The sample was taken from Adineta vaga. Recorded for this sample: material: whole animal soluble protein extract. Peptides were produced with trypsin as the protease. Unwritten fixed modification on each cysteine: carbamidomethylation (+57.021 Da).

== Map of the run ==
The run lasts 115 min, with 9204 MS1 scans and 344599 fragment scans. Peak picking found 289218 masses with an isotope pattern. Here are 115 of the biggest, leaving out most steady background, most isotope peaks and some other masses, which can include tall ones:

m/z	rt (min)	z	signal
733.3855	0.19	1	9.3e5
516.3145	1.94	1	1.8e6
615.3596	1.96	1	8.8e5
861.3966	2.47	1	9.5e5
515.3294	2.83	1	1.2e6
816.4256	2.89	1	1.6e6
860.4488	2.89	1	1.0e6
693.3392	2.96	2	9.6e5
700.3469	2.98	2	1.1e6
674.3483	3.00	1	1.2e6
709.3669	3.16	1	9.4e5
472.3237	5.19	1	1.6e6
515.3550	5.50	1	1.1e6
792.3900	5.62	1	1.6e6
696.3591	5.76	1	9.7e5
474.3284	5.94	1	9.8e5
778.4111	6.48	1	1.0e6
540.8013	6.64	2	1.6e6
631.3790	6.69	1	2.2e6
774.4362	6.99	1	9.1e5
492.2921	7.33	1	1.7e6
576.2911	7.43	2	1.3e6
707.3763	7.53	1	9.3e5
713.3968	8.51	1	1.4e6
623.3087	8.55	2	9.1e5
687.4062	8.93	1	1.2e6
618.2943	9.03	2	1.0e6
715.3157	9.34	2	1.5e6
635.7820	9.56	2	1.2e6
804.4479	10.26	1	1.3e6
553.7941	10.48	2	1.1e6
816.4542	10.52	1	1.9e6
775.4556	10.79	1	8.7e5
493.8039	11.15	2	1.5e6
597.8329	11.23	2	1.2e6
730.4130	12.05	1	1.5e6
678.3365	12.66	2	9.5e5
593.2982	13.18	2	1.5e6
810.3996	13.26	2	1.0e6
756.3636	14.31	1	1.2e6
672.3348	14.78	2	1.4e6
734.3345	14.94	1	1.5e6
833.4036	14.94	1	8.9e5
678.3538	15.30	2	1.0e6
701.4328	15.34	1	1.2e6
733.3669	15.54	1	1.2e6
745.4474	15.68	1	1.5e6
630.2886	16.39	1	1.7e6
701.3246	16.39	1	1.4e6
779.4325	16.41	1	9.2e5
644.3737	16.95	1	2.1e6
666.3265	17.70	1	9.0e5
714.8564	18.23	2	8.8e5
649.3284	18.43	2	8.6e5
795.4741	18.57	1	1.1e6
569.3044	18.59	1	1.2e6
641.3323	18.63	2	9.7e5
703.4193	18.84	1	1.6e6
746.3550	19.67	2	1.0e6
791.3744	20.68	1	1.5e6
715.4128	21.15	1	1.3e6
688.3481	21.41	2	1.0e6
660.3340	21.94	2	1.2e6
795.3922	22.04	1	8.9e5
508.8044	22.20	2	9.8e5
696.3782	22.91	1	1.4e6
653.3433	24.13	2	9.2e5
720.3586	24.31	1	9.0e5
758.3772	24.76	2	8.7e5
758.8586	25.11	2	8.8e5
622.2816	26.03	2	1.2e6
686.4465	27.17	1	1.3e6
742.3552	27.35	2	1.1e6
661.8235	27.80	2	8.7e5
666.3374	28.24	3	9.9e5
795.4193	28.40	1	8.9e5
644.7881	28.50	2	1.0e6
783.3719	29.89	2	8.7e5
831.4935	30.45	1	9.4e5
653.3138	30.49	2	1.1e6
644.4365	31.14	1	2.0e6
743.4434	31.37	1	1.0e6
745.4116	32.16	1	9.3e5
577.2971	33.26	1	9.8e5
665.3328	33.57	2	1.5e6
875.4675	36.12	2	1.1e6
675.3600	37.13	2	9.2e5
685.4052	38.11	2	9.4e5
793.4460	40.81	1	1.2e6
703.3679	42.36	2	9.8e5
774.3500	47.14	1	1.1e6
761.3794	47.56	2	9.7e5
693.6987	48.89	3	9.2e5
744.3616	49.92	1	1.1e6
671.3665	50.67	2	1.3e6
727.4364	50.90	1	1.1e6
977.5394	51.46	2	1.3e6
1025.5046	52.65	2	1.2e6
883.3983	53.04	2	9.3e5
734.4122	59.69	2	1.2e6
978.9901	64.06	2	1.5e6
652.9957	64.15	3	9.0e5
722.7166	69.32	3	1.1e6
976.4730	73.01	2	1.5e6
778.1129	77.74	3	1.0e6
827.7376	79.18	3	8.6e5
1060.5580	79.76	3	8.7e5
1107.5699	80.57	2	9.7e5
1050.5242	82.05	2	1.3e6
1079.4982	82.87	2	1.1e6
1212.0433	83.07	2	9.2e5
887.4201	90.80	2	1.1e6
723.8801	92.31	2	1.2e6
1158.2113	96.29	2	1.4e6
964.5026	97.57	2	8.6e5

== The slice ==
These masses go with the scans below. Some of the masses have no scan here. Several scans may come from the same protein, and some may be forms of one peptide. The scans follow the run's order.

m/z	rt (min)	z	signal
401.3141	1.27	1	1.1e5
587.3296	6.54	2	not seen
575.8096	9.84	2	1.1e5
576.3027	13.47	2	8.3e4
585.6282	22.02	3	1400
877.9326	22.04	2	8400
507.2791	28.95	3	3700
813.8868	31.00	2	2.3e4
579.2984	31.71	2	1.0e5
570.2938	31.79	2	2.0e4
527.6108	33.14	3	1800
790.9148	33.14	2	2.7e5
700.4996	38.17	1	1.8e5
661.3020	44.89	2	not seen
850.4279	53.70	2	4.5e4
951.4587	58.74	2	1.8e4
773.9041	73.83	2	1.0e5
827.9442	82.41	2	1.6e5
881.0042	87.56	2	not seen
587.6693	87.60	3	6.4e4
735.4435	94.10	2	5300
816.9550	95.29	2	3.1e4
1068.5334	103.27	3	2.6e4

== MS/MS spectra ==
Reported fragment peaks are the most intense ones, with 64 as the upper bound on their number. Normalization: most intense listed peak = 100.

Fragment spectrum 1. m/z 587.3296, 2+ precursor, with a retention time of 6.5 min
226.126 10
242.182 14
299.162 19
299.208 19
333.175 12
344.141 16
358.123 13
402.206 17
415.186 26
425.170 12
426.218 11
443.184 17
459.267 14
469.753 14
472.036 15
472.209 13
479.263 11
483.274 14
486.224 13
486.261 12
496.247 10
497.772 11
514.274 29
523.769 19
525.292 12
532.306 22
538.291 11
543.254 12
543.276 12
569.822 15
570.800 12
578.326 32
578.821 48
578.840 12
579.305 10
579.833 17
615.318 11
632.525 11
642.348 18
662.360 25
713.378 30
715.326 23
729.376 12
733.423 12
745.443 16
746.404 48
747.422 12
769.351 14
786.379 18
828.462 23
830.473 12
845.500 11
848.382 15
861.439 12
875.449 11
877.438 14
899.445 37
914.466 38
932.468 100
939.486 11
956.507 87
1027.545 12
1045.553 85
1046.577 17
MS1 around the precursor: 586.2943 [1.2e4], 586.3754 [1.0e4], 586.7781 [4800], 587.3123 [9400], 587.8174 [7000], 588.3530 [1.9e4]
Shortlist:
1. KLGEDVAKDAK [0.99]
Assigned peaks: {"333.18": "y3", "532.31": "y5", "746.40": "y7", "875.45": "y8", "932.47": "y9", "1045.55": "y10", "242.18": "b2", "299.21": "b3", "543.28": "b5", "642.35": "b6", "713.38": "b7", "956.51": "b9", "1027.55": "b10", "514.27": "b10(2+)", "729.38": "y7-17", "914.47": "y9-18", "939.49": "b9-17", "469.75": "b9-18(2+)", "578.33": "precursor-18(2+)", "578.82": "precursor-17(2+)"}

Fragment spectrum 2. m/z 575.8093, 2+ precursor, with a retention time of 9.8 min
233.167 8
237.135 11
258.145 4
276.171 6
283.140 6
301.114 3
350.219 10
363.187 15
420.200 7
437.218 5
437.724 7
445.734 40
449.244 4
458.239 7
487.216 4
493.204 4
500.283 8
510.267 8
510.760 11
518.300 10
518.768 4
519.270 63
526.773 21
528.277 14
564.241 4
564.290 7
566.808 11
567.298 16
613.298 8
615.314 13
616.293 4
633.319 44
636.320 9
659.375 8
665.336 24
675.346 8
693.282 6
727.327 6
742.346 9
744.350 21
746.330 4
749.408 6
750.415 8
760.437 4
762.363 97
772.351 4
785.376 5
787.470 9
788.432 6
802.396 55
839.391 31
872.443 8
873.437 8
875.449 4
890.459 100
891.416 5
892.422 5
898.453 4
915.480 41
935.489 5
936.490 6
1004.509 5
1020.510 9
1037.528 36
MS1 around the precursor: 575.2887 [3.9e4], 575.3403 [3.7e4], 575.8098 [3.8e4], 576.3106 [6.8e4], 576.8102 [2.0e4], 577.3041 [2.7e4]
Shortlist:
1. IFKENGVSEK [0.99]
Assigned peaks: {"363.19": "y3", "633.32": "y6", "762.36": "y7", "890.46": "y8", "445.73": "y8(2+)", "1037.53": "y9", "518.30": "b4", "788.43": "b7", "1004.51": "b9", "258.15": "y2-18", "616.29": "y6-17", "744.35": "y7-18", "872.44": "y8-18", "873.44": "y8-17", "437.22": "y8-17(2+)", "1020.51": "y9-17", "510.27": "y9-18(2+)", "510.76": "y9-17(2+)", "500.28": "b4-18", "615.31": "b5-17", "233.17": "a2", "760.44": "a7", "566.81": "precursor-18(2+)", "567.30": "precursor-17(2+)", "276.17": "int. FK", "301.11": "int. ENG"}

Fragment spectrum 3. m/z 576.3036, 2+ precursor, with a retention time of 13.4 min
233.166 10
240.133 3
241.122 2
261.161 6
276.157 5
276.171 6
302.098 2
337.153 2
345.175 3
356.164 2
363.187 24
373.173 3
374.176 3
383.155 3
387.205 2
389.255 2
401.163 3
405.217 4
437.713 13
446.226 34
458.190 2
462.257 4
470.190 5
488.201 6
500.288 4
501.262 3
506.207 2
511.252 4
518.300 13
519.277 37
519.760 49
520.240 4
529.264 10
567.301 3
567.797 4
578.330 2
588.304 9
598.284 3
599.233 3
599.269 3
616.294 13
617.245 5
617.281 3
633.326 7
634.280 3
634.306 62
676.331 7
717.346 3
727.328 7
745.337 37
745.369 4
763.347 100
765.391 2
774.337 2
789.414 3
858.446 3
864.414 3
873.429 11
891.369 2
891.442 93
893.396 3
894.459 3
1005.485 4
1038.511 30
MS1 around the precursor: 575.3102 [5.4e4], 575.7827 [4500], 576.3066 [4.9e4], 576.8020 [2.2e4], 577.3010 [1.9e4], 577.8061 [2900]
Relative to scan 2, this peptide measures about 0.99 Da heavier. Shared peaks include scan 2's b4 and y3. Shifted by that mass: that scan's b7 to 789.41, b9 to 1005.49, y6 to 634.31, y7 to 763.35, y8 to 891.44.
Shortlist:
1. IFKEN(deam)GVSEK [0.99]
Assigned peaks: {"276.16": "y2", "363.19": "y3", "462.26": "y4", "519.28": "y5", "634.31": "y6", "763.35": "y7", "891.44": "y8", "446.23": "y8(2+)", "1038.51": "y9", "519.76": "y9(2+)", "261.16": "b2", "389.26": "b3", "518.30": "b4", "633.33": "b5", "789.41": "b7", "1005.49": "b9", "345.18": "y3-18", "617.28": "y6-17", "745.34": "y7-18", "373.17": "y7-18(2+)", "873.43": "y8-18", "437.71": "y8-17(2+)", "511.25": "y9-17(2+)", "500.29": "b4-18", "616.29": "b5-17", "858.45": "b8-18", "233.17": "a2", "567.30": "precursor-18(2+)", "276.17": "int. FK", "302.10": "int. EN(deam)G", "387.21": "int. FKE-18", "405.22": "int. FKE", "520.24": "int. FKEN(deam)", "567.80": "precursor-18(2+) M+1"}

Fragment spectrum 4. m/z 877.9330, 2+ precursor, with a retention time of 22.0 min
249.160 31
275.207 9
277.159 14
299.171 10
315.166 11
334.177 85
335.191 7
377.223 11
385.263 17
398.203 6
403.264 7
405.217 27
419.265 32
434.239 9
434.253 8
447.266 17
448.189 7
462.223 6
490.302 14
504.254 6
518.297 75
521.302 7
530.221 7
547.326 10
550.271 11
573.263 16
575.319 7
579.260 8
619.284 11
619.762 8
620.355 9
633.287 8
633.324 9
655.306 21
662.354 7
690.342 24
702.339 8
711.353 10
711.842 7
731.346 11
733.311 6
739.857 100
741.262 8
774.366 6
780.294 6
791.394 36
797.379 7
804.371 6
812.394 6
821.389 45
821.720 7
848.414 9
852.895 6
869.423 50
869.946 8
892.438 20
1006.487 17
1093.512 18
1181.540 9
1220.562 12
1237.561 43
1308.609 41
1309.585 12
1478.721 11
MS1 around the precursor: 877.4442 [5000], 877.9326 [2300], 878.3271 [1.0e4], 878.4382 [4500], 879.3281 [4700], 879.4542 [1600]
Shortlist:
1. LYGLAGSSNTTGDDQKK [0.99]
Assigned peaks: {"275.21": "y2", "403.26": "y3", "633.32": "y5", "690.34": "y6", "791.39": "y7", "892.44": "y8", "1006.49": "y9", "1093.51": "y10", "619.28": "y12(2+)", "1308.61": "y13", "711.35": "y14(2+)", "1478.72": "y15", "739.86": "y15(2+)", "821.39": "y16(2+)", "277.16": "b2", "334.18": "b3", "447.27": "b4", "518.30": "b5", "575.32": "b6", "662.35": "b7", "1237.56": "b13", "774.37": "y7-17", "702.34": "y14-18(2+)", "731.35": "y15-17(2+)", "812.39": "y16-18(2+)", "1220.56": "b13-17", "249.16": "a2", "419.27": "a4", "490.30": "a5", "547.33": "a6", "869.42": "precursor-17(2+)", "299.17": "int. GLAG", "405.22": "int. YGLA"}

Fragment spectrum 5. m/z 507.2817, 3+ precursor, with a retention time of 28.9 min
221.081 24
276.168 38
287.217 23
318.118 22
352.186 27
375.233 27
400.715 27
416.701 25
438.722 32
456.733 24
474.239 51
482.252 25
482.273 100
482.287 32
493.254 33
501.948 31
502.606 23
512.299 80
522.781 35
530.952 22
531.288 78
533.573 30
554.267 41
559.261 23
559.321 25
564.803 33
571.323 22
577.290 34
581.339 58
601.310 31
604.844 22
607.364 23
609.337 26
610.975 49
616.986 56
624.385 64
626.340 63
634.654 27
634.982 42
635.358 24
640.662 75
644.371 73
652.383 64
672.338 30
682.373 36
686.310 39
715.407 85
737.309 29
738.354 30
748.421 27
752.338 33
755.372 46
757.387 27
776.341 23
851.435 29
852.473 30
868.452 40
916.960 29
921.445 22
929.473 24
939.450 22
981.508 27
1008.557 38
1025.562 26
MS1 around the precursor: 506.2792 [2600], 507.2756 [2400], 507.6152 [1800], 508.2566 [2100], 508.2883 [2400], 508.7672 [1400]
Shortlist:
1. RPLDVALENHVTR [0.99]
Assigned peaks: {"276.17": "y2", "375.23": "y3", "512.30": "y4", "626.34": "y5", "755.37": "y6", "868.45": "y7", "577.29": "y10(2+)", "682.37": "y12(2+)", "482.27": "b4", "581.34": "b5", "652.38": "b6", "1008.56": "b9", "738.35": "y6-17", "851.44": "y7-17", "635.36": "b6-17", "748.42": "b7-17", "564.80": "b10-17(2+)", "624.39": "a6"}

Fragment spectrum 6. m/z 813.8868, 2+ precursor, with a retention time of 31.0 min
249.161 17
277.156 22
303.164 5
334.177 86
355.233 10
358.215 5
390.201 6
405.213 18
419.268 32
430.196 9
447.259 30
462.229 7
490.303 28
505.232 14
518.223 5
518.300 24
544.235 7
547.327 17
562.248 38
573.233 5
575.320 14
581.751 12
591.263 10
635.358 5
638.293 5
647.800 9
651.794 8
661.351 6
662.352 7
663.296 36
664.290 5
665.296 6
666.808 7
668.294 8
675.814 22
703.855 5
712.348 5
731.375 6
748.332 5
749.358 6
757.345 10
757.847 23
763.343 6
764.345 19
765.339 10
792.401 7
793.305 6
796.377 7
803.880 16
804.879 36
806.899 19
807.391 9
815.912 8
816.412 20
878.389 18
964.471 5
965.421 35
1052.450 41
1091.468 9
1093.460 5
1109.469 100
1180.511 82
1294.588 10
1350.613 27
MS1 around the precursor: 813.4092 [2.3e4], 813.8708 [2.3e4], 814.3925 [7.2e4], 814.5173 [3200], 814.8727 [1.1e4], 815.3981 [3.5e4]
Relative to scan 4, this peptide measures about 128.09 Da lighter. The peaks in common include that scan's b2, b3, b4, b5, b6 and b7. Shifted by that mass: scan 4's y5 to 505.23 (y4 here), y6 to 562.25 (y5 here), y7 to 663.30 (y6 here), y8 to 764.35 (y7 here), y9 to 878.39 (y8 here).
Shortlist:
1. LYGLAGSSNTTGDDQK [0.99]
Assigned peaks: {"390.20": "y3", "505.23": "y4", "562.25": "y5", "663.30": "y6", "764.35": "y7", "878.39": "y8", "965.42": "y9", "1052.45": "y10", "1109.47": "y11", "1180.51": "y12", "1350.61": "y14", "675.81": "y14(2+)", "757.35": "y15(2+)", "277.16": "b2", "334.18": "b3", "447.26": "b4", "518.30": "b5", "575.32": "b6", "662.35": "b7", "964.47": "b10", "544.24": "y5-18", "1091.47": "y11-18", "581.75": "y12-18(2+)", "638.29": "y13-18(2+)", "666.81": "y14-18(2+)", "748.33": "y15-18(2+)", "731.38": "b8-18", "249.16": "a2", "419.27": "a4", "490.30": "a5", "547.33": "a6", "804.88": "precursor-18(2+)", "405.21": "int. YGLA"}

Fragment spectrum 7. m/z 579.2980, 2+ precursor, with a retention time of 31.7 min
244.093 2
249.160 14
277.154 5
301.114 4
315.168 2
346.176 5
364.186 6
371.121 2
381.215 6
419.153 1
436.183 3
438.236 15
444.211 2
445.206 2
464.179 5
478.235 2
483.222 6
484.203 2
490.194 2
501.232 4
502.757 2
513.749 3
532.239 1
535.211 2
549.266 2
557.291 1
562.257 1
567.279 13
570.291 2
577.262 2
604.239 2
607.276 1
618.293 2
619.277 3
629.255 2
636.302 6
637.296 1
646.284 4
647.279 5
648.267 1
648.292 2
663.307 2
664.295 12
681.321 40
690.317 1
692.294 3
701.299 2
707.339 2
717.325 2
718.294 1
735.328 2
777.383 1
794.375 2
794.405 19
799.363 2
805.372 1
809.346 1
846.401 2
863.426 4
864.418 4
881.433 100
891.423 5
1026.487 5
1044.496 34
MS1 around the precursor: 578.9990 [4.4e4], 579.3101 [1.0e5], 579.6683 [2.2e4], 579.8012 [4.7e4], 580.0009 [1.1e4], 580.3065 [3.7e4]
Shortlist:
1. IYSINEGYAK [0.99]
Assigned peaks: {"381.22": "y3", "438.24": "y4", "567.28": "y5", "681.32": "y6", "794.41": "y7", "881.43": "y8", "1044.50": "y9", "277.15": "b2", "364.19": "b3", "777.38": "b7", "549.27": "y5-18", "663.31": "y6-18", "664.30": "y6-17", "863.43": "y8-18", "864.42": "y8-17", "1026.49": "y9-18", "513.75": "y9-18(2+)", "346.18": "b3-18", "249.16": "a2", "570.29": "precursor-18(2+)", "244.09": "int. NE", "301.11": "int. NEG", "315.17": "int. SIN", "444.21": "int. SINE", "464.18": "int. NEGY"}

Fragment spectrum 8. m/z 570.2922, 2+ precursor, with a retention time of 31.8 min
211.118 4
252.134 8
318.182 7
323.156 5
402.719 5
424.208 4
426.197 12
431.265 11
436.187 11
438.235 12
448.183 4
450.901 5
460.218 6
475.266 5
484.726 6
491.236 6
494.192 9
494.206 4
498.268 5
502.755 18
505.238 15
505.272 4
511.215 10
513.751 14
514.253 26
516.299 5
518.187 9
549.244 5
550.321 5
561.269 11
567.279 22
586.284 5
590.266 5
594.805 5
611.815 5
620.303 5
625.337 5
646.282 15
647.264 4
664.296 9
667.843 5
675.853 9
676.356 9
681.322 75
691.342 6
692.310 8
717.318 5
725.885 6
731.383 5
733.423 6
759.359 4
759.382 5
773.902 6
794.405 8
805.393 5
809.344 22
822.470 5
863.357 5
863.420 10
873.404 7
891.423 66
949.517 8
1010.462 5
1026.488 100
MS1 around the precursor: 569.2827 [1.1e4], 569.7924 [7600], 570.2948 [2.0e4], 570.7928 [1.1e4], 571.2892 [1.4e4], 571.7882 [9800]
Compared with scan 7, this peptide measures about 18.01 Da lighter. The peaks in common include that scan's y4, y5, y6 and y7. Moved by the same mass: scan 7's b7 to 759.36, y8 to 863.42, y9 to 1026.49.
Shortlist:
1. IYS(-h2o)INEGYAK [0.90]
Assigned peaks: {"438.24": "y4", "567.28": "y5", "681.32": "y6", "794.41": "y7", "863.42": "y8", "1026.49": "y9", "513.75": "y9(2+)", "759.36": "b7", "664.30": "y6-17", "505.24": "y9-17(2+)", "318.18": "a3", "426.20": "int. S(-h2o)INE", "460.22": "int. YS(-h2o)IN"}

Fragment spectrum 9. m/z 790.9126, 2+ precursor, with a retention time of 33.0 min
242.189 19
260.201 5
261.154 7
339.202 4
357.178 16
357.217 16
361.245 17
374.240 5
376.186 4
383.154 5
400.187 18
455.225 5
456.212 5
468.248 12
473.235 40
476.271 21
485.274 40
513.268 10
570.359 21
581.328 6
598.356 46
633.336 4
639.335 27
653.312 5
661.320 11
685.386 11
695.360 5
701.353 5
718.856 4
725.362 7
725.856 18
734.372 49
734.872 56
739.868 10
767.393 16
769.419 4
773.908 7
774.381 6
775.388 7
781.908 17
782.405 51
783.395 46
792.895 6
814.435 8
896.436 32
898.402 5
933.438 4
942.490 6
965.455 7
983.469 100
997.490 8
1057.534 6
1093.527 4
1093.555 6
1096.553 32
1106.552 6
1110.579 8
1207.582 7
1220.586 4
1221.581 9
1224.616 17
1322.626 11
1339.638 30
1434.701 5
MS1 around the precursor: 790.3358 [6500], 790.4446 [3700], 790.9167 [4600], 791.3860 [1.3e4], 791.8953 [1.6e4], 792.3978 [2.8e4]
Shortlist:
1. LKDQISEQYDTLK [0.99]
Assigned peaks: {"260.20": "y2", "361.25": "y3", "476.27": "y4", "639.34": "y5", "767.39": "y6", "896.44": "y7", "983.47": "y8", "1096.55": "y9", "1224.62": "y10", "1339.64": "y11", "734.37": "y12(2+)", "242.19": "b2", "357.22": "b3", "485.27": "b4", "598.36": "b5", "685.39": "b6", "814.44": "b7", "942.49": "b8", "1220.59": "b10", "661.32": "b11(2+)", "1434.70": "b12", "965.46": "y8-18", "1207.58": "y10-17", "1322.63": "y11-17", "725.36": "y12-18(2+)", "725.86": "y12-17(2+)", "339.20": "b3-18", "468.25": "b4-17", "581.33": "b5-17", "570.36": "a5", "781.91": "precursor-18(2+)", "782.41": "precursor-17(2+)", "357.18": "int. DQI", "734.87": "y12(2+) M+1"}

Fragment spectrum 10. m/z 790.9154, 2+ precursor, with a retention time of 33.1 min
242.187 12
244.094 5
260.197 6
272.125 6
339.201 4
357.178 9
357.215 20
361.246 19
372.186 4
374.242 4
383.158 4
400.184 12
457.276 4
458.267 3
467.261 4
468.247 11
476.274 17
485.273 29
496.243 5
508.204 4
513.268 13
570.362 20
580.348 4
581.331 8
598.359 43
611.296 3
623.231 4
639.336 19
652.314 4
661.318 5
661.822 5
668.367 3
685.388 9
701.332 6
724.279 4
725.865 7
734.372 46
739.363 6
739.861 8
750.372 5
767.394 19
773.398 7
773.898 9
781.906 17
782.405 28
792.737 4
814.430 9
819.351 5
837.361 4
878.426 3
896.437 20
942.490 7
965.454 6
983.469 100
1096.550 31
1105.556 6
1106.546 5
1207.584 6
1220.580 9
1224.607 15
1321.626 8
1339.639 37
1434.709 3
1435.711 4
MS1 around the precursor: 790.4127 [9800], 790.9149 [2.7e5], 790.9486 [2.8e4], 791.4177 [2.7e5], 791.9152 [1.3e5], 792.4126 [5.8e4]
The same precursor as scan 9 and at about the same time. Shared peaks include that scan's y5, y6, y7, y8, y9, y10, y11 and y12(2+).
Shortlist:
1. LKDQISEQYDTLK [0.99]
Assigned peaks: {"260.20": "y2", "361.25": "y3", "476.27": "y4", "639.34": "y5", "767.39": "y6", "896.44": "y7", "983.47": "y8", "1096.55": "y9", "1224.61": "y10", "1339.64": "y11", "734.37": "y12(2+)", "242.19": "b2", "357.22": "b3", "485.27": "b4", "598.36": "b5", "685.39": "b6", "814.43": "b7", "942.49": "b8", "1105.56": "b9", "1220.58": "b10", "1321.63": "b11", "661.32": "b11(2+)", "1434.71": "b12", "458.27": "y4-18", "750.37": "y6-17", "878.43": "y7-18", "965.45": "y8-18", "1207.58": "y10-17", "725.87": "y12-17(2+)", "339.20": "b3-18", "467.26": "b4-18", "468.25": "b4-17", "580.35": "b5-18", "581.33": "b5-17", "668.37": "b6-17", "652.31": "b11-18(2+)", "457.28": "a4", "570.36": "a5", "781.91": "precursor-18(2+)", "782.41": "precursor-17(2+)", "244.09": "int. DQ", "357.18": "int. DQI", "372.19": "int. KDQ", "508.20": "int. SEQY", "661.82": "b11(2+) M+1", "1435.71": "b12 M+1"}

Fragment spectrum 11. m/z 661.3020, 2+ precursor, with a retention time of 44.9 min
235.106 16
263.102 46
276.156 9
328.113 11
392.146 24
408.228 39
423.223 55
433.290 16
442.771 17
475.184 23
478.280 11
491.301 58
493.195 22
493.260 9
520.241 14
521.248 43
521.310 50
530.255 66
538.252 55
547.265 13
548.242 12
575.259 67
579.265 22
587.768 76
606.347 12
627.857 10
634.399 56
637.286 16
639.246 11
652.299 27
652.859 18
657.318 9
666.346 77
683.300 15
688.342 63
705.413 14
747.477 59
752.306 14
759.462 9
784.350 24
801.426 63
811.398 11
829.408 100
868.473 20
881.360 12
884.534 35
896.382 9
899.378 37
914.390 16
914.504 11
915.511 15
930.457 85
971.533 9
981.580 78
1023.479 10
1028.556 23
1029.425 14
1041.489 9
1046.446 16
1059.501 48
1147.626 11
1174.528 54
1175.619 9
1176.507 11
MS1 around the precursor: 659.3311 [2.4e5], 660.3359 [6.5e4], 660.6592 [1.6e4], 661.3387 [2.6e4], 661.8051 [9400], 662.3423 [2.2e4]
Shortlist:
1. FDETYKDFEK [0.99]
Assigned peaks: {"276.16": "y2", "423.22": "y3", "538.25": "y4", "666.35": "y5", "829.41": "y6", "930.46": "y7", "1059.50": "y8", "530.26": "y8(2+)", "1174.53": "y9", "587.77": "y9(2+)", "263.10": "b2", "392.15": "b3", "493.20": "b4", "784.35": "b6", "899.38": "b7", "1046.45": "b8", "520.24": "y4-18", "811.40": "y6-18", "1041.49": "y8-18", "521.25": "y8-18(2+)", "475.18": "b4-18", "881.36": "b7-18", "1029.43": "b8-17", "235.11": "a2", "652.30": "precursor-18(2+)"}

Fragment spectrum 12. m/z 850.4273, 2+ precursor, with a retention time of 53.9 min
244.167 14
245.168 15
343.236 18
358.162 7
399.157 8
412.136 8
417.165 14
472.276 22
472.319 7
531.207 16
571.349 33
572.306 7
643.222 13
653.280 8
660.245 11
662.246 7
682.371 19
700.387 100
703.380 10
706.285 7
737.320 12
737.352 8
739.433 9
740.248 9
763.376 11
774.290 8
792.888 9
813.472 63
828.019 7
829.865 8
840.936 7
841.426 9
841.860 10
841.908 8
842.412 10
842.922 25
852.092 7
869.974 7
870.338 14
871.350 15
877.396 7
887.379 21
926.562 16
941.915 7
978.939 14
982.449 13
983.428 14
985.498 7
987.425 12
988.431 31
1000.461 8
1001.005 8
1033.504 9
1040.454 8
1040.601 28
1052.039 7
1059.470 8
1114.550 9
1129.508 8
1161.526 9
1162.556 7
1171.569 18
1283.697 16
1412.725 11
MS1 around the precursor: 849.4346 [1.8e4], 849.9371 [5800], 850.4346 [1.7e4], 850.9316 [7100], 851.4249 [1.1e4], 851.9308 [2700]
Shortlist:
1. ASEENENLIEVEVPK [0.99]
Assigned peaks: {"244.17": "y2", "343.24": "y3", "472.28": "y4", "571.35": "y5", "700.39": "y6", "813.47": "y7", "926.56": "y8", "1040.60": "y9", "1283.70": "y11", "1412.73": "y12", "417.17": "b4", "531.21": "b5", "660.25": "b6", "774.29": "b7", "887.38": "b8", "1000.46": "b9", "1129.51": "b10", "682.37": "y6-18", "399.16": "b4-18", "643.22": "b6-17", "870.34": "b8-17", "982.45": "b9-18", "983.43": "b9-17", "841.43": "precursor-18(2+)", "841.91": "precursor-17(2+)", "358.16": "int. EVE", "842.41": "precursor-17(2+) M+1"}

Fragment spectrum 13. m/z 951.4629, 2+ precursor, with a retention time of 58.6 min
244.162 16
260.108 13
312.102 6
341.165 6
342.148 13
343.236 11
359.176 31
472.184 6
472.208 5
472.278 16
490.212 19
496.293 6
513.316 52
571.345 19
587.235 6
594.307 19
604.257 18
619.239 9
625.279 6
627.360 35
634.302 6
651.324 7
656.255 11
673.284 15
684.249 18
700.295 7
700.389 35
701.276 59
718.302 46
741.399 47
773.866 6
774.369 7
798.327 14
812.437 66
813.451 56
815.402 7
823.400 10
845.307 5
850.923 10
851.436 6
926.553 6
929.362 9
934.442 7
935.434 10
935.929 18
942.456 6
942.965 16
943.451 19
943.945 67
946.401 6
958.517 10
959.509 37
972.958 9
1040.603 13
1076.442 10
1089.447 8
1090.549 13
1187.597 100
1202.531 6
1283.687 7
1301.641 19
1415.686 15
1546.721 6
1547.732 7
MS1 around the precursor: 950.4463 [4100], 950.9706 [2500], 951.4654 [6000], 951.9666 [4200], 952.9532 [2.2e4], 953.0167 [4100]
Relative to scan 12, the neutral mass is about 202.07 Da heavier. Shared peaks include scan 12's y2, y3, y4, y5, y6, y8, y9 and y11. Shifted by that mass: scan 12's b4 to 619.24 (b6 here), b8 to 1089.45 (b10 here), b9 to 1202.53 (b11 here).
Shortlist:
1. AMASEENENLIEVEVPK [0.99]
Assigned peaks: {"244.16": "y2", "343.24": "y3", "472.28": "y4", "571.35": "y5", "700.39": "y6", "926.55": "y8", "1040.60": "y9", "1283.69": "y11", "619.24": "b6", "1089.45": "b10", "1202.53": "b11", "472.18": "b5-18", "845.31": "b8-17", "942.46": "precursor-18(2+)", "942.97": "precursor-17(2+)"}

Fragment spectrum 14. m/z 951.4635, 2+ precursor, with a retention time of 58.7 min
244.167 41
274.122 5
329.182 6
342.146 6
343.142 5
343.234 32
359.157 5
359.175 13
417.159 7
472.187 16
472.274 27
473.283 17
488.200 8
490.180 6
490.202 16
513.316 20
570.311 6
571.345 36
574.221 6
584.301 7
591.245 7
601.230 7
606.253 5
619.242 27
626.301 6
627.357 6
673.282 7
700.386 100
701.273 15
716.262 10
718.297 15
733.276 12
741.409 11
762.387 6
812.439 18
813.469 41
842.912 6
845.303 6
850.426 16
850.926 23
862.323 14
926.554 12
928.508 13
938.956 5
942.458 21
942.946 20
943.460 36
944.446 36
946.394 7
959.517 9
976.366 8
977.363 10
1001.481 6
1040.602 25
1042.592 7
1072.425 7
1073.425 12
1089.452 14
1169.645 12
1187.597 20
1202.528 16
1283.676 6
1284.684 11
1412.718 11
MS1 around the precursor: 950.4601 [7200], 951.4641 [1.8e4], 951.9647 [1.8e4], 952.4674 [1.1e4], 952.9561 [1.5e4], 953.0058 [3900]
The same precursor as scan 13 and at about the same time. Shared peaks include scan 13's y2, y3, y4, y5, y6, y8, y9 and y11.
Shortlist:
1. AMASEENENLIEVEVPK [0.99]
Assigned peaks: {"244.17": "y2", "343.23": "y3", "472.27": "y4", "571.35": "y5", "700.39": "y6", "813.47": "y7", "926.55": "y8", "1040.60": "y9", "1169.65": "y10", "1283.68": "y11", "1412.72": "y12", "850.43": "y15(2+)", "274.12": "b3", "490.20": "b5", "619.24": "b6", "733.28": "b7", "862.32": "b8", "976.37": "b9", "1089.45": "b10", "1202.53": "b11", "762.39": "y13-18(2+)", "343.14": "b4-18", "472.19": "b5-18", "601.23": "b6-18", "716.26": "b7-17", "845.30": "b8-17", "1072.43": "b10-17", "591.25": "a6", "942.46": "precursor-18(2+)", "942.95": "precursor-17(2+)", "417.16": "int. ASEE", "850.93": "y15(2+) M+1"}

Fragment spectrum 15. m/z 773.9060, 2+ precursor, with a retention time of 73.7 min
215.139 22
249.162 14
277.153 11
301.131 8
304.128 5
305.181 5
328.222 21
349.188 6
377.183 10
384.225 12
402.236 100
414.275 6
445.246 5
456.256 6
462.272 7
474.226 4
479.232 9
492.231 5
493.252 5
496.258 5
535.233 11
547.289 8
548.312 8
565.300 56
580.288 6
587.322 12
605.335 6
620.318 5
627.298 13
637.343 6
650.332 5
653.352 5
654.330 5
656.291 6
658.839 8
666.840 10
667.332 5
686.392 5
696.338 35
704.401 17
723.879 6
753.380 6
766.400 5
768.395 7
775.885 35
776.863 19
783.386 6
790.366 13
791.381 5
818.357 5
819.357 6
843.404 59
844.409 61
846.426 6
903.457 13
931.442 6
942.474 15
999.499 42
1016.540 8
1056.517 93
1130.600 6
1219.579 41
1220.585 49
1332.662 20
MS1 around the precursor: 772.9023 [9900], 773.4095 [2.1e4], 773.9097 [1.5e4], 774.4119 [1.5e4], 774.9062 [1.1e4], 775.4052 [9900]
Shortlist:
1. TLLYGGVFMYPGTK [0.99]
Assigned peaks: {"305.18": "y3", "402.24": "y4", "565.30": "y5", "696.34": "y6", "843.40": "y7", "942.47": "y8", "999.50": "y9", "1056.52": "y10", "1219.58": "y11", "1332.66": "y12", "666.84": "y12(2+)", "215.14": "b2", "328.22": "b3", "548.31": "b5", "605.34": "b6", "704.40": "b7", "384.23": "y4-18", "547.29": "y5-18", "587.32": "b6-18", "686.39": "b7-18", "249.16": "int. LY-28", "277.15": "int. LY", "377.18": "int. YGGV", "844.41": "y7 M+1", "1220.59": "y11 M+1"}

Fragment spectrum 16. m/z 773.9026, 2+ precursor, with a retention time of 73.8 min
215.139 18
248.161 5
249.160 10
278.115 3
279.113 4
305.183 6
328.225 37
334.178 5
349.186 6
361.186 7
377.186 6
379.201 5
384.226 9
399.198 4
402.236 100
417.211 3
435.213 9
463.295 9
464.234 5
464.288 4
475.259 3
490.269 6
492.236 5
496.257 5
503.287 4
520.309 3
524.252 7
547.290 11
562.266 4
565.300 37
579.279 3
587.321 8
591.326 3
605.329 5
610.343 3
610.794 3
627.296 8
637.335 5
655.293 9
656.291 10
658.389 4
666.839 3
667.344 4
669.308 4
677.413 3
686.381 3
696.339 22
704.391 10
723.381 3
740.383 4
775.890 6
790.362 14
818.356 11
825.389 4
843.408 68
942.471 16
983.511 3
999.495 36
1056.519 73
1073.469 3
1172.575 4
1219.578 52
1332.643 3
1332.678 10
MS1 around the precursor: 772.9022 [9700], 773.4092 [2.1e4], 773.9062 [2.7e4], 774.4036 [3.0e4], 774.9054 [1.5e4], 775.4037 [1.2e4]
The same precursor as scan 15 and at about the same time. The peaks in common include that scan's y6, y7, y8, y9, y10, y11, y12 and y12(2+).
Shortlist:
1. TLLYGGVFMYPGTK [0.99]
Assigned peaks: {"248.16": "y2", "305.18": "y3", "402.24": "y4", "565.30": "y5", "696.34": "y6", "843.41": "y7", "942.47": "y8", "999.50": "y9", "1056.52": "y10", "1219.58": "y11", "1332.68": "y12", "666.84": "y12(2+)", "723.38": "y13(2+)", "215.14": "b2", "328.23": "b3", "605.33": "b6", "704.39": "b7", "384.23": "y4-18", "547.29": "y5-18", "825.39": "y7-18", "587.32": "b6-18", "686.38": "b7-18", "278.12": "int. YGG", "334.18": "int. LYG", "361.19": "int. GGVF", "667.34": "y12(2+) M+1"}

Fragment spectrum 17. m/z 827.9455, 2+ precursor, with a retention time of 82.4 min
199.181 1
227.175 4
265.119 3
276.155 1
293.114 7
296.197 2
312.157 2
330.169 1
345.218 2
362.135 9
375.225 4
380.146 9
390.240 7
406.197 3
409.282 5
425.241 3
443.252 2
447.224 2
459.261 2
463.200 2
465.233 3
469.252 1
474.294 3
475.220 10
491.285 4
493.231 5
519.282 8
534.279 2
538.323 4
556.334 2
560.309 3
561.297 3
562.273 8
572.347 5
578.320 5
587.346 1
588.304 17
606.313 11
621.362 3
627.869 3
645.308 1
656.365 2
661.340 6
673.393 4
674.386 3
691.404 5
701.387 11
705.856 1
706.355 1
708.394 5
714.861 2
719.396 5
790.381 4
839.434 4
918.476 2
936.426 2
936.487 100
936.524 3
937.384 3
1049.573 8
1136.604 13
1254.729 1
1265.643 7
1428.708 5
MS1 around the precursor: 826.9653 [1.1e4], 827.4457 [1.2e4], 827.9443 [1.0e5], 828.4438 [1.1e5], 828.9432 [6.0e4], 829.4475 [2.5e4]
Shortlist:
1. LLYESIPMSFVVEK [0.99]
Assigned peaks: {"276.16": "y2", "375.23": "y3", "474.29": "y4", "621.36": "y5", "708.39": "y6", "839.43": "y7", "936.49": "y8", "1049.57": "y9", "1136.60": "y10", "1265.64": "y11", "1428.71": "y12", "714.86": "y12(2+)", "227.18": "b2", "390.24": "b3", "519.28": "b4", "606.31": "b5", "719.40": "b6", "918.48": "y8-18", "705.86": "y12-18(2+)", "588.30": "b5-18", "701.39": "b6-18", "199.18": "a2", "491.29": "a4", "578.32": "a5", "691.40": "a6", "265.12": "int. YE-28", "293.11": "int. YE", "312.16": "int. ESI-18", "330.17": "int. ESI", "362.14": "int. YES-18", "380.15": "int. YES", "406.20": "int. LYE", "463.20": "int. PMSF", "493.23": "int. LYES", "562.27": "int. PMSFV", "661.34": "int. PMSFVV", "706.36": "y12-18(2+) M+1"}

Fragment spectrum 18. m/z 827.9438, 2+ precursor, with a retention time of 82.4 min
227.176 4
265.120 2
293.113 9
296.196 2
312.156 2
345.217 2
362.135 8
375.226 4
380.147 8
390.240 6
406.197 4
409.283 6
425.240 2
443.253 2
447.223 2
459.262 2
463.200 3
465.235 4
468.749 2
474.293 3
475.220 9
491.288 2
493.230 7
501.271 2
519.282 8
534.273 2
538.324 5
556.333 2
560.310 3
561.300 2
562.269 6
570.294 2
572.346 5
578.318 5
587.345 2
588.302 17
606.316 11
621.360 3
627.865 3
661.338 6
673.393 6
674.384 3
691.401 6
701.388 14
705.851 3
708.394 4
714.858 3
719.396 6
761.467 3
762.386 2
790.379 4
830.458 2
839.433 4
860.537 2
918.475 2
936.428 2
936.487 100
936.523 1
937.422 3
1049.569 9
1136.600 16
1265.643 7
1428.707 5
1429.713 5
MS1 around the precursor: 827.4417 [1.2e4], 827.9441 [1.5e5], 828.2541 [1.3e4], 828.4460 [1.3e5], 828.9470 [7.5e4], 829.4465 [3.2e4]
Same precursor as scan 17 and at about the same time. Shared peaks include that scan's y6, y7, y8, y9, y10, y11, y12 and y12(2+).
Shortlist:
1. LLYESIPMSFVVEK [0.99]
Assigned peaks: {"375.23": "y3", "474.29": "y4", "621.36": "y5", "708.39": "y6", "839.43": "y7", "936.49": "y8", "468.75": "y8(2+)", "1049.57": "y9", "1136.60": "y10", "1265.64": "y11", "1428.71": "y12", "714.86": "y12(2+)", "227.18": "b2", "390.24": "b3", "519.28": "b4", "606.32": "b5", "719.40": "b6", "918.48": "y8-18", "705.85": "y12-18(2+)", "762.39": "y13-18(2+)", "501.27": "b4-18", "588.30": "b5-18", "701.39": "b6-18", "491.29": "a4", "578.32": "a5", "691.40": "a6", "265.12": "int. YE-28", "293.11": "int. YE", "362.14": "int. YES-18", "380.15": "int. YES", "406.20": "int. LYE", "463.20": "int. PMSF", "493.23": "int. LYES", "562.27": "int. PMSFV", "661.34": "int. PMSFVV", "1429.71": "y12 M+1"}

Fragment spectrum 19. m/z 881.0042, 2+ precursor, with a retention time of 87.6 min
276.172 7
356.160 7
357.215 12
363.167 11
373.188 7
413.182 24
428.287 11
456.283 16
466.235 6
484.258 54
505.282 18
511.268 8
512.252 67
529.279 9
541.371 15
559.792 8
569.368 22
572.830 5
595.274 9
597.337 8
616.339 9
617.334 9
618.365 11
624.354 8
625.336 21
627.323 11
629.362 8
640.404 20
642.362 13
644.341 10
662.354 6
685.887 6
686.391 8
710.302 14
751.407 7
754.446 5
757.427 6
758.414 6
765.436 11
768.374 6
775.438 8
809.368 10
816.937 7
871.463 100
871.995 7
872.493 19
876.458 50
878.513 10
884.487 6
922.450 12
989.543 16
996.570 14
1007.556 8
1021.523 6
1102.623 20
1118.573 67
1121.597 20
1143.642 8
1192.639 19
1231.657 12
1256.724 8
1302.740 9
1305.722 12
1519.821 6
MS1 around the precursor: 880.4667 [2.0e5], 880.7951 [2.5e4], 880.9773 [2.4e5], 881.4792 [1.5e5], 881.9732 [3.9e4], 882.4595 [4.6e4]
Shortlist:
1. KLDVLANELFINMLK [0.99]
Assigned peaks: {"505.28": "y4", "618.37": "y5", "765.44": "y6", "878.51": "y7", "1007.56": "y8", "1121.60": "y9", "1192.64": "y10", "1305.72": "y11", "1519.82": "y13", "357.22": "b3", "456.28": "b4", "569.37": "b5", "640.40": "b6", "754.45": "b7", "996.57": "b9", "1143.64": "b10", "1256.72": "b11", "685.89": "b12(2+)", "751.41": "b13(2+)", "989.54": "y8-18", "428.29": "a4", "541.37": "a5", "872.00": "precursor-18(2+)", "872.49": "precursor-17(2+)", "686.39": "b12(2+) M+1"}
Probably mixed in: QPFGVIPVLVDEDGFK (2+, m/z 880.47): b3 373.19, b5 529.28, y5 595.27, b6 642.36, y6 710.30, y7 809.37, y8 922.45, y9 1021.52, y10 1118.57, y11 1231.66

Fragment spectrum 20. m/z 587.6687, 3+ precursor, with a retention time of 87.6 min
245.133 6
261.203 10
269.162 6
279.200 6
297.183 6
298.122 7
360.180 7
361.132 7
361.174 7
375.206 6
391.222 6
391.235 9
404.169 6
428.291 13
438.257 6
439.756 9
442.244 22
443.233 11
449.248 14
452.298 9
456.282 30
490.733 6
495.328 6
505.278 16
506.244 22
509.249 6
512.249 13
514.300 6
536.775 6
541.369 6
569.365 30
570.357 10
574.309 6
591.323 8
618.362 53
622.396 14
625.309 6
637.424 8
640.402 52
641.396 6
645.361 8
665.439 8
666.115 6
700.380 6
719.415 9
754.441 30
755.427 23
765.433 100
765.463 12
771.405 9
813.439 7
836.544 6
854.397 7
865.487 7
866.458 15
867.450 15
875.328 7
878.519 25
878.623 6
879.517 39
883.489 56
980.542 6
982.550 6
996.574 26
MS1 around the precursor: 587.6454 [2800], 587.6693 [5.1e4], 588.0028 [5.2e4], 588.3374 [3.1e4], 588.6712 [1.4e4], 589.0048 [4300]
The same neutral mass as scan 19, in a different charge state and at about the same time. The peaks in common include that scan's b5, b6, b7, b9, y4, y5, y6 and y7.
Shortlist:
1. KLDVLANELFINMLK [0.99]
Assigned peaks: {"391.24": "y3", "505.28": "y4", "618.36": "y5", "765.43": "y6", "878.52": "y7", "439.76": "y7(2+)", "456.28": "b4", "569.37": "b5", "640.40": "b6", "754.44": "b7", "883.49": "b8", "442.24": "b8(2+)", "996.57": "b9", "622.40": "b6-18", "865.49": "b8-18", "866.46": "b8-17", "541.37": "a5", "245.13": "int. ML", "506.24": "int. FINM"}

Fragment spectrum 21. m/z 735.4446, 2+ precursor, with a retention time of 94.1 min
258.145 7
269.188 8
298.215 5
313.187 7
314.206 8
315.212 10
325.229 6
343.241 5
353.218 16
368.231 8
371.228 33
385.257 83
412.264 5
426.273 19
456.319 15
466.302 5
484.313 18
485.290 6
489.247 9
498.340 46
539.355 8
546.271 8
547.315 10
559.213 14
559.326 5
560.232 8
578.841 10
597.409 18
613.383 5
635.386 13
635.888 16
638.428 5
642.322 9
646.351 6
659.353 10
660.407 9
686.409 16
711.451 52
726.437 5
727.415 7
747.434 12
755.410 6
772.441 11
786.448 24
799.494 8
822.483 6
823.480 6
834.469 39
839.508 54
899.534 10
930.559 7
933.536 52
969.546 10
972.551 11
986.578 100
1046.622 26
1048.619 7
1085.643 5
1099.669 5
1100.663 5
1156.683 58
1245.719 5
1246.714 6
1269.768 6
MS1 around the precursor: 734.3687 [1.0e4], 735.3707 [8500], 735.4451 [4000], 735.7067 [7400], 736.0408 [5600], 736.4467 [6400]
Shortlist:
1. SIIGLFQNVIPLR [0.99]
Assigned peaks: {"385.26": "y3", "498.34": "y4", "597.41": "y5", "711.45": "y6", "839.51": "y7", "986.58": "y8", "1099.67": "y9", "1156.68": "y10", "578.84": "y10(2+)", "1269.77": "y11", "635.39": "y11(2+)", "314.21": "b3", "371.23": "b4", "484.31": "b5", "972.55": "b9", "1085.64": "b10", "368.23": "y3-17", "822.48": "y7-17", "969.55": "y8-17", "353.22": "b4-18", "466.30": "b5-18", "456.32": "a5", "726.44": "precursor-18(2+)", "489.25": "int. FQNV", "635.89": "y11(2+) M+1", "1100.66": "y9 M+1"}

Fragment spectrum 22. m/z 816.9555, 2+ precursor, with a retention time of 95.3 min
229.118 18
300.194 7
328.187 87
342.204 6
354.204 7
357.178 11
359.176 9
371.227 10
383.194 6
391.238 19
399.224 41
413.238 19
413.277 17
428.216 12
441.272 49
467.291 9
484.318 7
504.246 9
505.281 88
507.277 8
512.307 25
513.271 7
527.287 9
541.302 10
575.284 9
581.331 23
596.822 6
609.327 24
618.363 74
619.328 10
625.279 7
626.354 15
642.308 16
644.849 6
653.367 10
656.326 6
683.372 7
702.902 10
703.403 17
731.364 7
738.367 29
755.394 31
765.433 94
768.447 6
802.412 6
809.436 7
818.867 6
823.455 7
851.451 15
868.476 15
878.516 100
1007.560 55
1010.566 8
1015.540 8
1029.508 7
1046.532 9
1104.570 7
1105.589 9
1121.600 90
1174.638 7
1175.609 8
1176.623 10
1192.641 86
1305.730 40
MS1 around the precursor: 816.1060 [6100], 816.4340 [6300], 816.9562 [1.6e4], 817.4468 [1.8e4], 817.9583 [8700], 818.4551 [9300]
Against scan 20, this peptide measures about 128.09 Da lighter. Recurring here: scan 20's y3, y4, y5, y6 and y7. Shifted by that mass: that scan's b4 to 328.19 (b3 here), b5 to 441.27 (b4 here), b6 to 512.31 (b5 here), b7 to 626.35 (b6 here), b8 to 755.39 (b7 here).
Shortlist:
1. LDVLANELFINMLK [0.99]
Assigned peaks: {"391.24": "y3", "505.28": "y4", "618.36": "y5", "765.43": "y6", "878.52": "y7", "1007.56": "y8", "1121.60": "y9", "1192.64": "y10", "596.82": "y10(2+)", "1305.73": "y11", "653.37": "y11(2+)", "702.90": "y12(2+)", "229.12": "b2", "328.19": "b3", "441.27": "b4", "512.31": "b5", "626.35": "b6", "755.39": "b7", "868.48": "b8", "1015.54": "b9", "1104.57": "y9-17", "1174.64": "y10-18", "1175.61": "y10-17", "644.85": "y11-17(2+)", "609.33": "b6-17", "738.37": "b7-17", "851.45": "b8-17", "300.19": "a3", "413.28": "a4", "357.18": "int. NEL", "359.18": "int. INM", "399.22": "int. DVLA", "428.22": "int. LANE", "504.25": "int. NELF"}

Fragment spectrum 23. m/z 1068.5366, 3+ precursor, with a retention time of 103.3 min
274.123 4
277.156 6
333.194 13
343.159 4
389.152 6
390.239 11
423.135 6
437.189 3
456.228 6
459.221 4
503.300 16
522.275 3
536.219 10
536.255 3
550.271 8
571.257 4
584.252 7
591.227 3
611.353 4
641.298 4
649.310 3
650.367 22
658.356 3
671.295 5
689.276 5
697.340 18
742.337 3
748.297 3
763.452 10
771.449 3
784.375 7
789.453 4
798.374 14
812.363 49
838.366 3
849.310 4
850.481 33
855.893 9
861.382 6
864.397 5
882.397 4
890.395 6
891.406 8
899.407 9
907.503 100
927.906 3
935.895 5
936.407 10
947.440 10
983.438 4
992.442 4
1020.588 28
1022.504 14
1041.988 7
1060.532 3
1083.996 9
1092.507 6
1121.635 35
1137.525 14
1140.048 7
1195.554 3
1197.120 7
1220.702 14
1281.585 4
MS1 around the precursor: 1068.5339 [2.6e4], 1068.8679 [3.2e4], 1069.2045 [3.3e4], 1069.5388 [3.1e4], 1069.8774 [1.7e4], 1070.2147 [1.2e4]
Shortlist:
1. YIICFDPLDGSSNIDCLVTIGSIFGIWK [0.99]
Assigned peaks: {"333.19": "y2", "503.30": "y4", "650.37": "y5", "763.45": "y6", "850.48": "y7", "907.50": "y8", "1020.59": "y9", "1121.64": "y10", "1220.70": "y11", "277.16": "b2", "390.24": "b3", "550.27": "b4", "697.34": "b5", "812.36": "b6", "1022.50": "b8", "1137.53": "b9", "1281.59": "b11", "891.41": "b7-18", "522.28": "a4", "784.38": "a6", "274.12": "int. IC", "343.16": "int. NID", "389.15": "int. IDC", "423.14": "int. CFD", "536.22": "int. ICFD"}

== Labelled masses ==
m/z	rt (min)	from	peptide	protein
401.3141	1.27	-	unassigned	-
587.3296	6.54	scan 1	KLGEDVAKDAK	Uncharacterized protein (A0A815RS00)
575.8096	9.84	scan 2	IFKENGVSEK	Uncharacterized protein (A0A815RS00)
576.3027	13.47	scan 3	IFKEN(deam)GVSEK	Uncharacterized protein (A0A815RS00)
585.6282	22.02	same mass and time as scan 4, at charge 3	LYGLAGSSNTTGDDQKK	Fructose-1,6-bisphosphatase 1 (A0A813QSZ0)
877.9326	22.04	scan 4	LYGLAGSSNTTGDDQKK	Fructose-1,6-bisphosphatase 1 (A0A813QSZ0)
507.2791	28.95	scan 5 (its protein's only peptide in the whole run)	RPLDVALENHVTR	Tektin (A0A813XVZ1) (rests on one peptide)
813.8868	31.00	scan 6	LYGLAGSSNTTGDDQK	Fructose-1,6-bisphosphatase 1 (A0A813QSZ0)
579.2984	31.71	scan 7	IYSINEGYAK	Fructose-1,6-bisphosphatase 1 (A0A813QSZ0)
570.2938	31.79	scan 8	IYS(-h2o)INEGYAK	Fructose-1,6-bisphosphatase 1 (A0A813QSZ0)
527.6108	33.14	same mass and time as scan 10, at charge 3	LKDQISEQYDTLK	Uncharacterized protein (A0A815RS00)
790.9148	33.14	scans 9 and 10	LKDQISEQYDTLK	Uncharacterized protein (A0A815RS00)
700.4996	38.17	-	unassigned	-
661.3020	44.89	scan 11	FDETYKDFEK	Uncharacterized protein (A0A815RS00)
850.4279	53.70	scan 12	ASEENENLIEVEVPK	Fructose-1,6-bisphosphatase 1 (A0A813QSZ0)
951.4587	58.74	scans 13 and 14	AMASEENENLIEVEVPK	Fructose-1,6-bisphosphatase 1 (A0A813QSZ0)
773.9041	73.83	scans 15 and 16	TLLYGGVFMYPGTK	Fructose-1,6-bisphosphatase 1 (A0A813QSZ0)
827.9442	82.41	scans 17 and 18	LLYESIPMSFVVEK	Fructose-1,6-bisphosphatase 1 (A0A813QSZ0)
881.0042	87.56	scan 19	KLDVLANELFINMLK	Fructose-1,6-bisphosphatase 1 (A0A813QSZ0)
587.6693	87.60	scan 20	KLDVLANELFINMLK	Fructose-1,6-bisphosphatase 1 (A0A813QSZ0)
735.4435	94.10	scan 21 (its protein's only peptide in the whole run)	SIIGLFQNVIPLR	Uncharacterized protein (A0A815J8X0) (rests on one peptide)
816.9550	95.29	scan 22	LDVLANELFINMLK	Fructose-1,6-bisphosphatase 1 (A0A813QSZ0)
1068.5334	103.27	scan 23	YIICFDPLDGSSNIDCLVTIGSIFGIWK	Fructose-1,6-bisphosphatase 1 (A0A813QSZ0)

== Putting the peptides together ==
- Scans 1, 2, 3, 9, 10 and 11: 4 peptides of Uncharacterized protein (EDS130_LOCUS11460, A0A815RS00, Adineta ricciae). These scans cover residues 142-151, 199-211, 238-247 and 265-275 of its 280 residues.
- Scans 4, 6, 7, 8, 12, 13, 14, 15, 16, 17, 18, 19, 20, 22 and 23: 10 peptides of Fructose-1,6-bisphosphatase 1 (EDS130_LOCUS3977, A0A813QSZ0, Adineta ricciae). These scans cover residues 52-82, 89-105, 109-136, 209-218, 256-269 and 278-291 of its 343 residues.